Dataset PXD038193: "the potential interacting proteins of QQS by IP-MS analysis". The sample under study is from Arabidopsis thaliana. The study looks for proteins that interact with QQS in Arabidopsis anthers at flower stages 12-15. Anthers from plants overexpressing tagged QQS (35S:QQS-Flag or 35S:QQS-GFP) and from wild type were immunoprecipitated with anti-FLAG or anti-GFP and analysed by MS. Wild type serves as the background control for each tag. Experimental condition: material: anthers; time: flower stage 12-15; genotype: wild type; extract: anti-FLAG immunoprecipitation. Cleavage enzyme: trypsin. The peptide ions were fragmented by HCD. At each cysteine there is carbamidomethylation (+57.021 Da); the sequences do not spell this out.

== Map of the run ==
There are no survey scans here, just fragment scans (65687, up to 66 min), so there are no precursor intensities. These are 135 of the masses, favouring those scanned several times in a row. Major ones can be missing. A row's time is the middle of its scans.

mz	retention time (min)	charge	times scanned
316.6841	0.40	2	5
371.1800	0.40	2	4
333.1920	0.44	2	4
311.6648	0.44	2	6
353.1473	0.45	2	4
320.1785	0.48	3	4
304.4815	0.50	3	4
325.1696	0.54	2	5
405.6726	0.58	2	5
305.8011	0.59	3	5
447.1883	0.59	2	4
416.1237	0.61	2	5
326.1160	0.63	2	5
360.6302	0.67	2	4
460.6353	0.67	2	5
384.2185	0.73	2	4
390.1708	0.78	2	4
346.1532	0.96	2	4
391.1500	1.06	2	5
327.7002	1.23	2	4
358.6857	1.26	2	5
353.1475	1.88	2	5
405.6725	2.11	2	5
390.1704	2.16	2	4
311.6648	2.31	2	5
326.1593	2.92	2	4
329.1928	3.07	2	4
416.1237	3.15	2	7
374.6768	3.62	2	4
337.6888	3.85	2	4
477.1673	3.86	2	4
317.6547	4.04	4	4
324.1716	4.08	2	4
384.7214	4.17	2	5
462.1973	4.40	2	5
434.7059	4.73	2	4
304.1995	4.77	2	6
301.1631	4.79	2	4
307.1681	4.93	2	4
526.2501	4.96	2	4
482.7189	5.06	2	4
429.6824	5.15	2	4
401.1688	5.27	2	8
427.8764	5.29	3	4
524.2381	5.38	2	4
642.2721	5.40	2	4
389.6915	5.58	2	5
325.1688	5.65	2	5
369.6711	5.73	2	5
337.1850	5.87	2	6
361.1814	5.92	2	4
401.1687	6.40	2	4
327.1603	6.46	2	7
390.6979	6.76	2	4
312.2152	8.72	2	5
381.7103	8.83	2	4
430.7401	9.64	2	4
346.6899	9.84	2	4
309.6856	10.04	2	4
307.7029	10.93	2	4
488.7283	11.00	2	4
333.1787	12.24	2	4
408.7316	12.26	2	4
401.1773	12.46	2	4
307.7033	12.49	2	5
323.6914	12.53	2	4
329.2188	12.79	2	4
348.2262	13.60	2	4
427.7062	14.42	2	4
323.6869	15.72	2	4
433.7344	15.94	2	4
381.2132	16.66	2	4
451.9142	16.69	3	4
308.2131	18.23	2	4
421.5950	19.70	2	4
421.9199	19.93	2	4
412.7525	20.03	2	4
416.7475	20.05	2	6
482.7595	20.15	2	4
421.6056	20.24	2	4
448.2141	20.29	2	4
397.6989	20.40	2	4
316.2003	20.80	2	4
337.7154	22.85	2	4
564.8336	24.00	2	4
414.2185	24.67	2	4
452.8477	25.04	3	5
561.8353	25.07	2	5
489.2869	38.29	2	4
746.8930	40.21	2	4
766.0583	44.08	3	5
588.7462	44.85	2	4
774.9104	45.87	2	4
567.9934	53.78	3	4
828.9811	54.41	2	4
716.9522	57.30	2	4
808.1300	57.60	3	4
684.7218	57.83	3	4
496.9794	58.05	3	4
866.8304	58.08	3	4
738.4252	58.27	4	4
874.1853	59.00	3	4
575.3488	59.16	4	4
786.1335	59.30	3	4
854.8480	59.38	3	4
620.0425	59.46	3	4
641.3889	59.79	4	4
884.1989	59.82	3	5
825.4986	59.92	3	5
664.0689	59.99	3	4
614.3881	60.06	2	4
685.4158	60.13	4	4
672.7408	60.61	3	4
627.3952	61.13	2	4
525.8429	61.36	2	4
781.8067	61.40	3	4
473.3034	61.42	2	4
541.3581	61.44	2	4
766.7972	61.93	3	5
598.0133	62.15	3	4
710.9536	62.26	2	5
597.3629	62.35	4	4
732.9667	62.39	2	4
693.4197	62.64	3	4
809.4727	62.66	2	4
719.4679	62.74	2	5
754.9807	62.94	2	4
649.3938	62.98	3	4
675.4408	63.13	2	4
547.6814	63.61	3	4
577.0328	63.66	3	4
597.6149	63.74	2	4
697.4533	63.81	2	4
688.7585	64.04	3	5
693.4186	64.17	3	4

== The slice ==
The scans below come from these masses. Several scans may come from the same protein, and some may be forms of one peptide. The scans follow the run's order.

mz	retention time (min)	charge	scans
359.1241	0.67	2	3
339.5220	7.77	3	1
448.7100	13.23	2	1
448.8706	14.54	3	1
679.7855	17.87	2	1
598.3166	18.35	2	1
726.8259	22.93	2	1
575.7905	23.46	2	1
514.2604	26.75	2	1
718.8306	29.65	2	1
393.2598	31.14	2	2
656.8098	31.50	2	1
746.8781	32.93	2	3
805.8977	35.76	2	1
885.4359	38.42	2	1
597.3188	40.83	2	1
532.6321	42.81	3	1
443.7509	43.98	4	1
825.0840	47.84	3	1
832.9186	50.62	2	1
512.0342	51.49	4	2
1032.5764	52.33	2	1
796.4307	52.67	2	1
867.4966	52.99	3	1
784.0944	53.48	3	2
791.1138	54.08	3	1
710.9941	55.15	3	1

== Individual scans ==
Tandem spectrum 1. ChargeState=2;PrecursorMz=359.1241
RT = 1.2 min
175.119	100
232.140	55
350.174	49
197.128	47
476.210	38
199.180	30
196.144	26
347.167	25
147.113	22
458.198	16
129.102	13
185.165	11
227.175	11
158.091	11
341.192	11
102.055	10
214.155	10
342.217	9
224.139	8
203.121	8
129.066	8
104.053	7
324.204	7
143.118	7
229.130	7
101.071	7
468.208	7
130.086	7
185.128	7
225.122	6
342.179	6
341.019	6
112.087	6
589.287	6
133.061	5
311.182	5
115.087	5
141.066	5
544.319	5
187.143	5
Assigned peaks: none made
Best hit: not identified

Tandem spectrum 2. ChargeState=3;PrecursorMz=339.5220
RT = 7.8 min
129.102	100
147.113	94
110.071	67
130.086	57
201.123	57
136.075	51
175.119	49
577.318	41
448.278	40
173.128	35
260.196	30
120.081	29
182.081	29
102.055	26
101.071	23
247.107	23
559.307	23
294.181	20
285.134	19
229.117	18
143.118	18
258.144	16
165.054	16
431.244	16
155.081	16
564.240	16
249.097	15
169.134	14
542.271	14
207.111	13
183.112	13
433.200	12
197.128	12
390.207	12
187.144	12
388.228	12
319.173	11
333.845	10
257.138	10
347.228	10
Assigned peaks:
147.113: y(1) +K
294.181: y(2) +F
431.244: y(3) +H
559.307: y(4) +Q
258.144: b(2) +KE
129.102: y(1)-H2O
130.086: y(1)-NH3
542.271: y(4)-NH3
333.845: parent-NH3^3
101.071: imm. Q
102.055: imm. E
110.071: imm. H
120.081: imm. F
Best hit: KESLQHFK, medium / KESIQHFK, very low

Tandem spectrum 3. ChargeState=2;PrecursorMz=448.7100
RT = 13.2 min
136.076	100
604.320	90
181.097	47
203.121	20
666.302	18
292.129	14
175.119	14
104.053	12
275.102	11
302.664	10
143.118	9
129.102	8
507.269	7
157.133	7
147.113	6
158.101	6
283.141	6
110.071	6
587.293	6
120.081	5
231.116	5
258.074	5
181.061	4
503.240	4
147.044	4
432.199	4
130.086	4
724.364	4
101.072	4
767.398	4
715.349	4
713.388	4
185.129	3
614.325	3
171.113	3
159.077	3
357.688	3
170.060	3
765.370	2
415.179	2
Assigned peaks:
175.119: y(1) +R
432.199: y(3) +PC
503.240: y(4) +A
666.302: y(5) +Y
765.370: y(6) +V
231.116: b(2) +MV
415.179: y(3)-NH3
203.121: a(2)
104.053: imm. M
136.076: imm. Y
Best hit: MVYAPCR, fairly high

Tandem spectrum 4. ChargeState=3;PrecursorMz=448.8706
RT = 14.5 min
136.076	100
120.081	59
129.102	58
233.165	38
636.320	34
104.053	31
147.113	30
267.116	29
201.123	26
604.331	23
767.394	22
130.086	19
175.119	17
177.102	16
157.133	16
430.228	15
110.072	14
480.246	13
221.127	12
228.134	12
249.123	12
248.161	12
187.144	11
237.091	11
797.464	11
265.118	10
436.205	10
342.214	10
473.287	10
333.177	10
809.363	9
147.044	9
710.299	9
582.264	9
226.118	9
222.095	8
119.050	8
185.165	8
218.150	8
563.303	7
Assigned peaks:
147.113: y(1) +K
333.177: y(3) +GE
480.246: y(4) +F
710.299: y(6) +DD
809.363: y(7) +V
129.102: y(1)-H2O
130.086: y(1)-NH3
582.264: y(10)-H2O^2
265.118: a(2)
120.081: imm. F
136.076: imm. Y
Best hit: YEDKVDDFGEK, high

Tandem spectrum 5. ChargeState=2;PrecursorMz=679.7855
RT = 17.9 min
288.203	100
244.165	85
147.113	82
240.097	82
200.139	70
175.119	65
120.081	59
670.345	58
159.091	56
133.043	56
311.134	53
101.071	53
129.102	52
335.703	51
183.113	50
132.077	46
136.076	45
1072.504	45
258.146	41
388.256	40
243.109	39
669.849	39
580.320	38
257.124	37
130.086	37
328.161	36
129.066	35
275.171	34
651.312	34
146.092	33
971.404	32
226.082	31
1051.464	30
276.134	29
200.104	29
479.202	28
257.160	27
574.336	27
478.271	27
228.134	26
Assigned peaks:
147.113: y(1) +K
971.404: y(7)
228.134: b(2) +QV
129.102: y(1)-H2O
130.086: y(1)-NH3
101.071: a(1)
200.139: a(2)
133.043: imm. C(cam)
136.076: imm. Y
159.091: imm. W
Best hit: QVCSCYNNWK, fairly high

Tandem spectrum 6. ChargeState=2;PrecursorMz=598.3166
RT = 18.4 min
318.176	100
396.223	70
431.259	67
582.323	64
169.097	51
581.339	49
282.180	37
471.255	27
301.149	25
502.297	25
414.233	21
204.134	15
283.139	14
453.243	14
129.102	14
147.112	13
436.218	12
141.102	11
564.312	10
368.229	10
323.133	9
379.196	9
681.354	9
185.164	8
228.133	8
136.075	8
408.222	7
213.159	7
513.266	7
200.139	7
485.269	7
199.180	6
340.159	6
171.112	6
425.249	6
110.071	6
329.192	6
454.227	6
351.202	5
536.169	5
Assigned peaks:
147.112: y(1) +K
681.354: y(6)
513.266: y(10)^2
171.112: b(2) +IG
129.102: y(1)-H2O
454.227: y(9)-NH3^2
Best hit: IGTSGVGQTFTK, very low

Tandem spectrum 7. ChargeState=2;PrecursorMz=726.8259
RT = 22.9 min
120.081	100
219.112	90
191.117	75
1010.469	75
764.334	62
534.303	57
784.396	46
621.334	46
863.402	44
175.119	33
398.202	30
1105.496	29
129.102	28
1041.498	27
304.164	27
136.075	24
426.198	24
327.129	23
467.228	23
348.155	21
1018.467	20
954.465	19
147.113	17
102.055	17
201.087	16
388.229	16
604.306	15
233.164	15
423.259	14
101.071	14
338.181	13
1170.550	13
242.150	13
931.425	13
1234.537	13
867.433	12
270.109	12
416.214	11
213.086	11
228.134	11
Assigned peaks:
175.119: y(1) +R
338.181: y(2) +Y
534.303: y(4) +PV
621.334: y(5) +S
784.396: y(6) +Y
931.425: y(7) +M(+15.99)
1018.467: y(8) +S
1105.496: y(9) +S
1234.537: y(10) +E
219.112: b(2) +FA
348.155: b(3) +E
604.306: y(5)-NH3
867.433: y(7)-CH4SO
954.465: y(8)-CH4SO
1041.498: y(9)-CH4SO
191.117: a(2)
201.087: internal AE
102.055: imm. E
120.081: imm. F
136.075: imm. Y
Best hit: FAESSM(+15.99)YSPVYR, high

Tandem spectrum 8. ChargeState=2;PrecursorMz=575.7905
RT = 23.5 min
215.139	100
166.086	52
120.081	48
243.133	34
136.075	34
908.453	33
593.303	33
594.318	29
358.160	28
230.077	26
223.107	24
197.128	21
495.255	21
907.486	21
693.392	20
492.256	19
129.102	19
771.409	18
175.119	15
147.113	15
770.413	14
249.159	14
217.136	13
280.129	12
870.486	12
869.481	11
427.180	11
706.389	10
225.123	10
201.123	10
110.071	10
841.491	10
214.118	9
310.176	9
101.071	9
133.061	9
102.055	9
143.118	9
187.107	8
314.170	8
Assigned peaks:
175.119: y(1) +R
492.256: y(4) +GPY
593.303: y(5) +T
706.389: y(6) +I
908.453: y(8) +SD
243.133: b(2) +EI
225.123: b(2)-H2O
427.180: b(4)-H2O
102.055: a(1)
215.139: a(2)
136.075: imm. Y
Best hit: EISDITGPYR, high

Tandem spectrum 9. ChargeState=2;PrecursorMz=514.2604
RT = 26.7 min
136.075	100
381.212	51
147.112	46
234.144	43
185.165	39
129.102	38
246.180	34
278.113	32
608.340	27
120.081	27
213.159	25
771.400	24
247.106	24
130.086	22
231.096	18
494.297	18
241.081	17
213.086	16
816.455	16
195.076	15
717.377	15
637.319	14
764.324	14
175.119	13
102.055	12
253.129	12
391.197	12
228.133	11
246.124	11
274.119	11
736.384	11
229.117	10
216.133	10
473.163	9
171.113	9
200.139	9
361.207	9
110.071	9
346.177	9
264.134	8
Assigned peaks:
147.112: y(1) +K
246.180: y(2) +V
361.207: y(3) +D
637.319: y(5) +EF
736.384: y(6) +V
391.197: b(3) +QYV
129.102: y(1)-H2O
130.086: y(1)-NH3
274.119: b(2)-H2O
764.324: b(6)-H2O
264.134: a(2)
102.055: imm. E
120.081: imm. F
136.075: imm. Y
Best hit: QYVEFDVK, high

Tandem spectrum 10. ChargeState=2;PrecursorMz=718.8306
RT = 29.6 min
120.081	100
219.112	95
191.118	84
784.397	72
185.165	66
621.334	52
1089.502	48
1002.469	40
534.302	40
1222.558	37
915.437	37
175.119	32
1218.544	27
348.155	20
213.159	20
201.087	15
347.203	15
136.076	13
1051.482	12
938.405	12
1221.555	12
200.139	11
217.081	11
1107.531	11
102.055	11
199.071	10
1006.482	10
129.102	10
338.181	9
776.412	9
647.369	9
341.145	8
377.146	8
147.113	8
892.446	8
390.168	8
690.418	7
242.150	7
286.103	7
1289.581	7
Compared with scan 7, this peptide measures about 15.99 Da lighter. Recurring here: scan 7's b(2), b(3), y(1), y(2), y(4), y(5) and y(6). Shifted by that mass: that scan's y(7) to 915.437, y(8) to 1002.469, y(9) to 1089.502, y(10) to 1218.544.
Assigned peaks:
175.119: y(1) +R
338.181: y(2) +Y
534.302: y(4) +PV
621.334: y(5) +S
784.397: y(6) +Y
915.437: y(7) +M
1002.469: y(8) +S
1089.502: y(9) +S
1218.544: y(10) +E
1289.581: y(11) +A
219.112: b(2) +FA
348.155: b(3) +E
191.118: a(2)
199.071: internal ES-H2O
201.087: internal AE
217.081: internal ES
102.055: imm. E
120.081: imm. F
136.076: imm. Y
Best hit: FAESSMYSPVYR, high

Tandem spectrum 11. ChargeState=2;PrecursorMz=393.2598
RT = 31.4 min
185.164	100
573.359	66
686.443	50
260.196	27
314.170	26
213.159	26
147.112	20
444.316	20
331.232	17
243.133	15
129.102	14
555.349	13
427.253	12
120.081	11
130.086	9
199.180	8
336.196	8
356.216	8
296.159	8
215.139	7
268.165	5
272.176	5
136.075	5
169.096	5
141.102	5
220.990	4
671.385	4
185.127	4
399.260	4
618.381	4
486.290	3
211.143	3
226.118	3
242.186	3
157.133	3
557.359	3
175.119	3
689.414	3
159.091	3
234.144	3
Assigned peaks:
147.112: y(1) +K
260.196: y(2) +L
331.232: y(3) +A
444.316: y(4) +L
573.359: y(5) +E
686.443: y(6) +L
213.159: b(2) +VL
129.102: y(1)-H2O
130.086: y(1)-NH3
242.186: y(2)-H2O
555.349: y(5)-H2O
185.164: a(2)
157.133: internal LA-CO
185.127: internal LA
215.139: internal LE-CO
243.133: internal LE
296.159: internal ELA-H2O
314.170: internal ELA
356.216: internal LEL
427.253: internal LELA
Best hit: VLELALK, fairly high

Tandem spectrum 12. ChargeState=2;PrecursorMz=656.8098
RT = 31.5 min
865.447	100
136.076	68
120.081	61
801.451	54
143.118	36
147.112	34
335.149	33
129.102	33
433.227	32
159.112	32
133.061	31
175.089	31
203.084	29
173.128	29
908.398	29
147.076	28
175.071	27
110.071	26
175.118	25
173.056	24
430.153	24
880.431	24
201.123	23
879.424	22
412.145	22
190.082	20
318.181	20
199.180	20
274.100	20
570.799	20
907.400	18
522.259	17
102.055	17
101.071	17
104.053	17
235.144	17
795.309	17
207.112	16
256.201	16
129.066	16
Assigned peaks:
147.112: y(1) +K
522.259: y(4) +DM(+15.99)L
865.447: y(7) +PFV
433.227: y(7)^2
175.071: b(2) +SS
129.102: y(1)-H2O
801.451: y(7)-CH4SO
430.153: b(5)-H2O
147.076: a(2)
274.100: internal DGT
104.053: imm. M
120.081: imm. F
Best hit: SSDGTPFVDM(+15.99)LK, fairly high

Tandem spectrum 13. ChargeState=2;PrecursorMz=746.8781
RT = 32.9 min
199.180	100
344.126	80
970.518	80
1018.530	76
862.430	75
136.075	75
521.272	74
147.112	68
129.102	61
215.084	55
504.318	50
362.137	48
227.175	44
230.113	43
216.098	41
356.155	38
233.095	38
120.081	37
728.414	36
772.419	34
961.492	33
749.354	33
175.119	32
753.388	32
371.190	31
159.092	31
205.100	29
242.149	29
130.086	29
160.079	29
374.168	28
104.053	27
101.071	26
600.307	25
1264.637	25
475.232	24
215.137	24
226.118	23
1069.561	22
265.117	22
Assigned peaks:
147.112: y(1) +K
521.272: y(4) +PNY
749.354: y(6) +NN
862.430: y(7) +L
1018.530: y(9) +GV
233.095: b(2) +MT
362.137: b(3) +E
129.102: y(1)-H2O
130.086: y(1)-NH3
215.084: b(2)-H2O
344.126: b(3)-H2O
205.100: a(2)
104.053: imm. M
136.075: imm. Y
Best hit: MTELGVLNNPNYK, high

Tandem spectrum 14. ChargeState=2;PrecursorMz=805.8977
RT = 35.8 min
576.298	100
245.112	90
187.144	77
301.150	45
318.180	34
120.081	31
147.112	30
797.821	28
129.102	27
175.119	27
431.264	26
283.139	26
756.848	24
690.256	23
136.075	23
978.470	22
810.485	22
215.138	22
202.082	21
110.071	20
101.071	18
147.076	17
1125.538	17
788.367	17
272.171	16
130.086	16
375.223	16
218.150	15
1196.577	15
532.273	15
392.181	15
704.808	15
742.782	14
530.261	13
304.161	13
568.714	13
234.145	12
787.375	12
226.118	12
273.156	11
Assigned peaks:
147.112: y(1) +K
532.273: y(5)
215.138: b(2) +TI
129.102: y(1)-H2O
130.086: y(1)-NH3
187.144: a(2)
136.075: imm. Y
Best hit: TIGCSYGNLIAEANK, low

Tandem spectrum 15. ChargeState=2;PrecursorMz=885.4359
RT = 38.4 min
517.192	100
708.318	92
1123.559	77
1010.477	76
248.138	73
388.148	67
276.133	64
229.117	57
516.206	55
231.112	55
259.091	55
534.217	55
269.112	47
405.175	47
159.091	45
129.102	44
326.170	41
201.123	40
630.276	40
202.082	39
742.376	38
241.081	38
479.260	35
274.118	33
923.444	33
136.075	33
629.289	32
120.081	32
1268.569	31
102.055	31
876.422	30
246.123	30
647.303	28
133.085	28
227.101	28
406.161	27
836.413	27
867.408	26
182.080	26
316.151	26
Assigned peaks:
182.080: y(1) +Y
269.112: y(2) +S
708.318: y(6)
836.413: y(7) +K
923.444: y(8) +S
1010.477: y(9) +S
1123.559: y(10) +L
276.133: b(2) +QF
405.175: b(3) +E
534.217: b(4) +E
647.303: b(5) +I
388.148: b(3)-NH3
516.206: b(4)-H2O
517.192: b(4)-NH3
629.289: b(5)-H2O
630.276: b(5)-NH3
742.376: b(6)-H2O
248.138: a(2)
876.422: parent-H2O^2
201.123: internal LS
202.082: internal NS
227.101: internal PE
229.117: internal EV
241.081: internal EE-H2O
259.091: internal EE
326.170: internal PEV
406.161: internal FEE
102.055: imm. E
120.081: imm. F
136.075: imm. Y
Best hit: QFEEILSSKPEVNSY, high

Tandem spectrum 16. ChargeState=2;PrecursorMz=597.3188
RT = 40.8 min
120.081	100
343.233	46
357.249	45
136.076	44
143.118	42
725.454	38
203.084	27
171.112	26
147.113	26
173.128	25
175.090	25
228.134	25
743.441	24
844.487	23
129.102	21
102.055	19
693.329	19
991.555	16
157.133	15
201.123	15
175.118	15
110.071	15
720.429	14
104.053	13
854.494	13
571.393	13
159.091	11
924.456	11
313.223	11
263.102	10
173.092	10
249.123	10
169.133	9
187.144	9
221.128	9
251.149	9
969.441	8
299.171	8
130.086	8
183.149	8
Assigned peaks:
175.118: y(1) +R
571.393: y(5)
743.441: y(7) +GD
844.487: y(8) +T
991.555: y(9) +F
203.084: b(2) +MA
175.090: a(2)
104.053: imm. M
120.081: imm. F
Best hit: MAFTGDAVLIR, high

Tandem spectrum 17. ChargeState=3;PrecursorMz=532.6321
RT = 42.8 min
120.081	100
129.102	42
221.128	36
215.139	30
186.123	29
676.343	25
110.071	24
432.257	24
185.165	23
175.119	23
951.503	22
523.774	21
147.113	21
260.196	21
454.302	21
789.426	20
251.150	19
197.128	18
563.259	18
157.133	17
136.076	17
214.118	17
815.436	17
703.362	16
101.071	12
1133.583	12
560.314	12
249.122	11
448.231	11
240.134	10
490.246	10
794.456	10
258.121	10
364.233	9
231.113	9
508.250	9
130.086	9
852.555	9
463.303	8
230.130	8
Assigned peaks:
147.113: y(1) +K
260.196: y(2) +I
490.246: y(4) +DD
703.362: y(6) +NV
1133.583: y(10)
463.303: b(4)
794.456: b(7) +PSF
129.102: y(1)-H2O
130.086: y(1)-NH3
185.165: a(2)
364.233: internal LLH
110.071: imm. H
120.081: imm. F
Best hit: VLLHPSFVNVDDIK, fairly high

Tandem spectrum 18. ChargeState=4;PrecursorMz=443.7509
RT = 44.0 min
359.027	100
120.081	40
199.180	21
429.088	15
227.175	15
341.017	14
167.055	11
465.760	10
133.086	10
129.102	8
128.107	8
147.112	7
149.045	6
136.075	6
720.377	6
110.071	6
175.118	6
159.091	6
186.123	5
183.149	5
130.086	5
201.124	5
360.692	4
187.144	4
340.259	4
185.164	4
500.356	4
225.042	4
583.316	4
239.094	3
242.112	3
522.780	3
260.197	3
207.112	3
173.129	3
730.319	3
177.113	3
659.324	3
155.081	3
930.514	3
Assigned peaks:
147.112: y(1) +K
260.197: y(2) +L
583.316: y(5) +EGH
720.377: y(6) +H
360.692: y(6)^2
930.514: y(8) +PL
465.760: y(8)^2
522.780: y(9)^2 +N
227.175: b(2) +II
340.259: b(3) +L
129.102: y(1)-H2O
130.086: y(1)-NH3
199.180: a(2)
242.112: internal PGS
110.071: imm. H
120.081: imm. F
Best hit: IILPGSFNPLHEGHLK, high

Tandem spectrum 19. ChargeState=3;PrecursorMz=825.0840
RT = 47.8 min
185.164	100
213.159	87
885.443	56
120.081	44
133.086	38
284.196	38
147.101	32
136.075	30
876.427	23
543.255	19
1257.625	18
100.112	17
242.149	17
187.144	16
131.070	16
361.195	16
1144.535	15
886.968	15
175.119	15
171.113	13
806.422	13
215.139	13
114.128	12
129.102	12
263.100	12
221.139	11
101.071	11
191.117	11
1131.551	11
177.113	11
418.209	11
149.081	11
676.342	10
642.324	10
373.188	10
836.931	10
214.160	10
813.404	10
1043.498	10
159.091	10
Assigned peaks:
175.119: y(1) +R
361.195: y(2) +W
676.342: y(5) +SVE
813.404: y(6) +H
1043.498: y(8) +TE
1144.535: y(9) +T
1257.625: y(10) +L
836.931: y(15)^2
885.443: y(16)^2 +P
213.159: b(2) +IV
284.196: b(3) +A
876.427: y(16)-H2O^2
185.164: a(2)
171.113: internal VA
187.144: internal LT-CO
215.139: internal LT
120.081: imm. F
159.091: imm. W
Best hit: IVAFDGTPSAGTVLTTEHSVEWR, high

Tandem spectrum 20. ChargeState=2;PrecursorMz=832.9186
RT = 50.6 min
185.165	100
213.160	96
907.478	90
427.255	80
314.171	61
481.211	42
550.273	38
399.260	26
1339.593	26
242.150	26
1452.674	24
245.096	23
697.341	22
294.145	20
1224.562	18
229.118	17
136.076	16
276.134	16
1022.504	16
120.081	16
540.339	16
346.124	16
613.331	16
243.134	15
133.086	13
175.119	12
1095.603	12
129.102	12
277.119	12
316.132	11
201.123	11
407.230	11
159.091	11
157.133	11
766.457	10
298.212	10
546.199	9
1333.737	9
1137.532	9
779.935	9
Assigned peaks:
175.119: y(1) +R
550.273: y(5)
697.341: y(6) +F
907.478: y(8) +PL
1022.504: y(9) +D
1137.532: y(10) +D
1224.562: y(11) +S
1339.593: y(12) +D
1452.674: y(13) +L
213.160: b(2) +IV
185.165: a(2)
201.123: internal LD-CO
229.118: internal LD
120.081: imm. F
Best hit: IVLDSDDPLFGGFNR, high

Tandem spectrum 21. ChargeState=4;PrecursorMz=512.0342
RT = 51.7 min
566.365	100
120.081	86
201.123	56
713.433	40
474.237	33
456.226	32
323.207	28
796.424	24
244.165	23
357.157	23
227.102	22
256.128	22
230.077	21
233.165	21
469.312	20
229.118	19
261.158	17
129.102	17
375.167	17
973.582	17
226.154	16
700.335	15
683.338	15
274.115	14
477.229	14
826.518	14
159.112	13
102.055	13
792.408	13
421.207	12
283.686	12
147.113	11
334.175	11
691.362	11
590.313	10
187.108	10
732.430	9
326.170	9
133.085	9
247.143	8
Assigned peaks:
147.113: y(1) +K
244.165: y(2) +P
469.312: y(4) +PK
566.365: y(5) +P
283.686: y(5)^2
713.433: y(6) +F
826.518: y(7) +I
973.582: y(8) +F
375.167: b(3) +ICT
474.237: b(4) +V
700.335: b(6) +PE
129.102: y(1)-H2O
226.154: y(2)-H2O
357.157: b(3)-H2O
456.226: b(4)-H2O
159.112: internal VS-CO
187.108: internal VS
201.123: internal TV
227.102: internal PE
229.118: internal EV
233.165: internal FI-CO
247.143: internal VF
261.158: internal FI
323.207: internal PPK
326.170: internal VPE
334.175: internal SVF
421.207: internal SSVF
102.055: imm. E
120.081: imm. F
Best hit: ICTVPEVSSVFIFPPKPK, high

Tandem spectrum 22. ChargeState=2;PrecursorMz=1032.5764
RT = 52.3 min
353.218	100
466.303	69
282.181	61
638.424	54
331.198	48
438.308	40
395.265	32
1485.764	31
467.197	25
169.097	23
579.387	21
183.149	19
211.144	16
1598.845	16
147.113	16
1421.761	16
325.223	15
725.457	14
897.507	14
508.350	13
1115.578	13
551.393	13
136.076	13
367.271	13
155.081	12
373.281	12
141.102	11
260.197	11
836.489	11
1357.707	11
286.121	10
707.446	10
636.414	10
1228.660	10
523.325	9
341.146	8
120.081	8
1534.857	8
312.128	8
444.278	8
Assigned peaks:
147.113: y(1) +K
260.197: y(2) +L
373.281: y(3) +L
638.424: y(6) +PPA
725.457: y(7) +S
1115.578: y(10) +DQM(+15.99)
1228.660: y(11) +I
1357.707: y(12) +E
1485.764: y(14) +GA
1598.845: y(15) +L
169.097: b(2) +AP
282.181: b(3) +I
353.218: b(4) +A
466.303: b(5) +I
579.387: b(6) +L
636.414: b(7) +G
707.446: b(8) +A
836.489: b(9) +E
1421.761: y(14)-CH4SO
1534.857: y(15)-CH4SO
141.102: a(2)
325.223: a(4)
438.308: a(5)
551.393: a(6)
183.149: internal PI-CO
211.144: internal PI
395.265: internal PIAI
508.350: internal PIAIL
Best hit: APIAILGAEIDQM(+15.99)SPPALLK, high

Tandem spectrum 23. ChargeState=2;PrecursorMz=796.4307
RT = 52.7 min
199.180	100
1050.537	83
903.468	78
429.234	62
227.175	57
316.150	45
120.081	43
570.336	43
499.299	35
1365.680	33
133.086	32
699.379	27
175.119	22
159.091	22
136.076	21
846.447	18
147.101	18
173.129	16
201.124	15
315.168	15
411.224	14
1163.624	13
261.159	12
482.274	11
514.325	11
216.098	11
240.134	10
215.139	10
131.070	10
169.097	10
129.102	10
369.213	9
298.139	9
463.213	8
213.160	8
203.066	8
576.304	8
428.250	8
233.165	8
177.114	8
Assigned peaks:
175.119: y(1) +R
499.299: y(4) +PNL
570.336: y(5) +A
699.379: y(6) +E
846.447: y(7) +F
903.468: y(8) +G
1050.537: y(9) +F
1163.624: y(10) +I
1365.680: y(12) +SD
227.175: b(2) +LI
429.234: b(4) +SD
482.274: y(4)-NH3
411.224: b(4)-H2O
199.180: a(2)
169.097: internal AP
173.129: internal IS-CO
201.124: internal IS
203.066: internal SD
233.165: internal IF-CO
261.159: internal IF
298.139: internal EAP
316.150: internal ISD
120.081: imm. F
Best hit: LISDIFGFEAPNLR, high

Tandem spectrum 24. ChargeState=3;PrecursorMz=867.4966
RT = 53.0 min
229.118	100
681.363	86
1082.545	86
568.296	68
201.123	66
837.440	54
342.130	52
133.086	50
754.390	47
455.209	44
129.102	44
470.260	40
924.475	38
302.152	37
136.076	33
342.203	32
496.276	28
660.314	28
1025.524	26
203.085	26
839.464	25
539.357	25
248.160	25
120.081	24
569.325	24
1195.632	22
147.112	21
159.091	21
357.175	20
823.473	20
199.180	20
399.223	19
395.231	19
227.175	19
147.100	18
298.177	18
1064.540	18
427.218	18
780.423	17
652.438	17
Assigned peaks:
147.112: y(1) +K
248.160: y(2) +T
395.231: y(3) +F
496.276: y(4) +T
780.423: y(7) +VGQ
837.440: y(8) +G
924.475: y(9) +S
1025.524: y(10) +T
1082.545: y(11) +G
1195.632: y(12) +I
229.118: b(2) +DL
342.203: b(3) +I
399.223: b(4) +G
470.260: b(5) +A
569.325: b(6) +V
129.102: y(1)-H2O
1064.540: y(11)-H2O
201.123: a(2)
199.180: internal LI-CO
227.175: internal LI
298.177: internal PTV
120.081: imm. F
Best hit: DLIGAVNAIKPTVLIGTSGVGQTFTK, high

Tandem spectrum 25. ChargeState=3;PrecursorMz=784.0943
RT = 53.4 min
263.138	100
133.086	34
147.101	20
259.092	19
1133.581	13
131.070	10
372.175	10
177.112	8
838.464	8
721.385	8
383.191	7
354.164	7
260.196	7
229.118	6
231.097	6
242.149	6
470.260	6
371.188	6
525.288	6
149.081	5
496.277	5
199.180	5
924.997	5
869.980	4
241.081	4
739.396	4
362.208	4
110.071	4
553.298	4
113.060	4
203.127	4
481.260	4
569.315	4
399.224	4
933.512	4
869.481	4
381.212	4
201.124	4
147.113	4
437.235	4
Against scan 17, this peptide measures about 754.39 Da heavier. The peaks in common include scan 17's y(1), y(2) and y(10).
Assigned peaks:
147.113: y(1) +K
260.196: y(2) +I
1133.581: y(10)
869.481: y(16)^2
933.512: y(17)^2 +Q
259.092: b(2) +EE
372.175: b(3) +L
924.997: y(17)-NH3^2
241.081: b(2)-H2O
354.164: b(3)-H2O
231.097: a(2)
242.149: internal AAV
110.071: imm. H
869.980: y(16)^2 M+1
Best hit: EELIQAAVLLHPSFVNVDDIK, fairly high

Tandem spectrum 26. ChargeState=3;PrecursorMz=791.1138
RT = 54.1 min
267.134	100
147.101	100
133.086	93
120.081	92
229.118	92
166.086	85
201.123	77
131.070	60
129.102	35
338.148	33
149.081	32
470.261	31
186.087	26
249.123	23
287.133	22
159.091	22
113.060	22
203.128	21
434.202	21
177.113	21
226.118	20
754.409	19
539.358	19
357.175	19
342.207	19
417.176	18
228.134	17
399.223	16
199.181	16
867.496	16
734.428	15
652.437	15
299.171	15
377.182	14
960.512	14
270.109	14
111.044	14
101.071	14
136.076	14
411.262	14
Compared with scan 24, this peptide measures about 229.15 Da lighter. Recurring here: scan 24's b(2), b(4) and b(5). Shifted by that mass: scan 24's y(3) to 166.086 (y(1) here), y(4) to 267.134 (y(2) here).
Assigned peaks:
166.086: y(1) +F
267.134: y(2) +T
229.118: b(2) +DL
399.223: b(4) +IG
470.261: b(5) +A
754.409: b(8) +VNA
867.496: b(9) +I
249.123: y(2)-H2O
377.182: y(3)-H2O
434.202: y(4)-H2O
201.123: a(2)
186.087: internal NA
228.134: internal GAV
287.133: internal GQT
299.171: internal NAI
411.262: internal PTVL
101.071: imm. Q
120.081: imm. F
Best hit: DLIGAVNAIKPTVLIGTSGVGQTF, fairly high

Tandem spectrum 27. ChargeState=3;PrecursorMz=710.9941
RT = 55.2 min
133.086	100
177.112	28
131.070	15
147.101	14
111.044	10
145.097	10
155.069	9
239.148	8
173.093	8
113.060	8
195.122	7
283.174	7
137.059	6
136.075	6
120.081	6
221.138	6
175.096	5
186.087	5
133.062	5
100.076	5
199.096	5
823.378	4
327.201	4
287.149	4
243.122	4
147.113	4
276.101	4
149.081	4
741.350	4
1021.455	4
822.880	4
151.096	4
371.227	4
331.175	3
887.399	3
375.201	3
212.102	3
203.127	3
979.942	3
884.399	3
Assigned peaks:
147.113: y(1) +K
884.399: y(7)
1021.455: y(8) +H
741.350: y(12)^2
822.880: y(13)^2 +Y
887.399: y(14)^2 +E
979.942: y(16)^2 +GQ
173.093: b(2) +AT
212.102: b(3)-H2O
145.097: a(2)
120.081: imm. F
136.075: imm. Y
823.378: y(13)^2 M+1
Best hit: ATGQEYAEFLHEFMCAVK, fairly high

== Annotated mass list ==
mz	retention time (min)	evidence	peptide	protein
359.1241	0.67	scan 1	unknown	-
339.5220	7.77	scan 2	KESLQHFK (I or L uncertain)	NADP-ME2 (or a close relative)
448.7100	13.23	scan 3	MVYAPCR	SBE2.2 (or a close relative)
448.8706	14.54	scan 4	YEDKVDDFGEK	RTNLB3
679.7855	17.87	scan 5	QVCSCYNNWK	GASA4
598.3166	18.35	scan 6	IGTSGVGQTFTK (only a guess)	NADP-ME2, if the peptide is right
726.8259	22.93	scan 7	FAESSM(+15.99)YSPVYR	NADP-ME2
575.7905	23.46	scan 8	EISDITGPYR	TIC62
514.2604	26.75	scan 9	QYVEFDVK	RTNLB3
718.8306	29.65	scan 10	FAESSMYSPVYR	NADP-ME2
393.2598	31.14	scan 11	VLELALK	CPN60 (or a close relative)
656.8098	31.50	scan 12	SSDGTPFVDM(+15.99)LK	FBA6
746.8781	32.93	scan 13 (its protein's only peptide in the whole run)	MTELGVLNNPNYK	At4g06599 (rests on one peptide)
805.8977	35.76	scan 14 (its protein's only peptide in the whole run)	TIGCSYGNLIAEANK (uncertain)	MED14, if the peptide is right (rests on one peptide)
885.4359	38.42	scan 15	QFEEILSSKPEVNSY	Dienelactone hydrolase domain-containing protein (A0A654FBX6)
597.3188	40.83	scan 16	MAFTGDAVLIR	GLY3
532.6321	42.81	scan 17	VLLHPSFVNVDDIK	Dienelactone hydrolase domain-containing protein (A0A654FBX6)
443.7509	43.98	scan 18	IILPGSFNPLHEGHLK	Cytidyltransferase-like domain-containing protein (A0A178VYM8)
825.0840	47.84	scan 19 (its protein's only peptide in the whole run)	IVAFDGTPSAGTVLTTEHSVEWR	hypothetical protein (A0A7G2E9S6) (rests on one peptide)
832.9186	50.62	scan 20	IVLDSDDPLFGGFNR	SBE2.2
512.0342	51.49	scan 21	ICTVPEVSSVFIFPPKPK	-
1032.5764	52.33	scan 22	APIAILGAEIDQM(+15.99)SPPALLK	Dienelactone hydrolase domain-containing protein (A0A654FBX6)
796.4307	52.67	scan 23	LISDIFGFEAPNLR	Dienelactone hydrolase domain-containing protein (A0A654FBX6)
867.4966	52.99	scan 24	DLIGAVNAIKPTVLIGTSGVGQTFTK	NADP-ME2
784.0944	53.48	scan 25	EELIQAAVLLHPSFVNVDDIK	Dienelactone hydrolase domain-containing protein (A0A654FBX6)
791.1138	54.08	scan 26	DLIGAVNAIKPTVLIGTSGVGQTF	NADP-ME2
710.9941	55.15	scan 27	ATGQEYAEFLHEFMCAVK	NADP-ME2

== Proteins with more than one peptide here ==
- Scans 2, 7, 10, 24, 26 and 27: 5 peptides of NADP-dependent malic enzyme 2 (NADP-ME2, Q9LYG3). These scans cover residues 250-267, 380-387, 399-424 and 574-585 of its 588 residues. 1 of the peptides could also come from a close relative. Scan 6 may belong here too.
- Scans 3 and 20: 2 peptides of 1,4-alpha-glucan-branching enzyme 2-2, chloroplastic/amyloplastic (SBE2.2, Q9LZS3). These scans cover residues 752-766 and 788-794 of its 805 residues. 1 of the peptides could also come from a close relative.
- Scans 4 and 9: 2 peptides of Reticulon-like protein B3 (RTNLB3, Q9SH59). These scans cover residues 209-219 and 227-234 of its 255 residues.
- Scans 15, 17, 22, 23 and 25: 5 peptides of Dienelactone hydrolase domain-containing protein (At3g23600, A0A654FBX6). These scans cover residues 44-57, 139-159 and 163-197 of its 239 residues.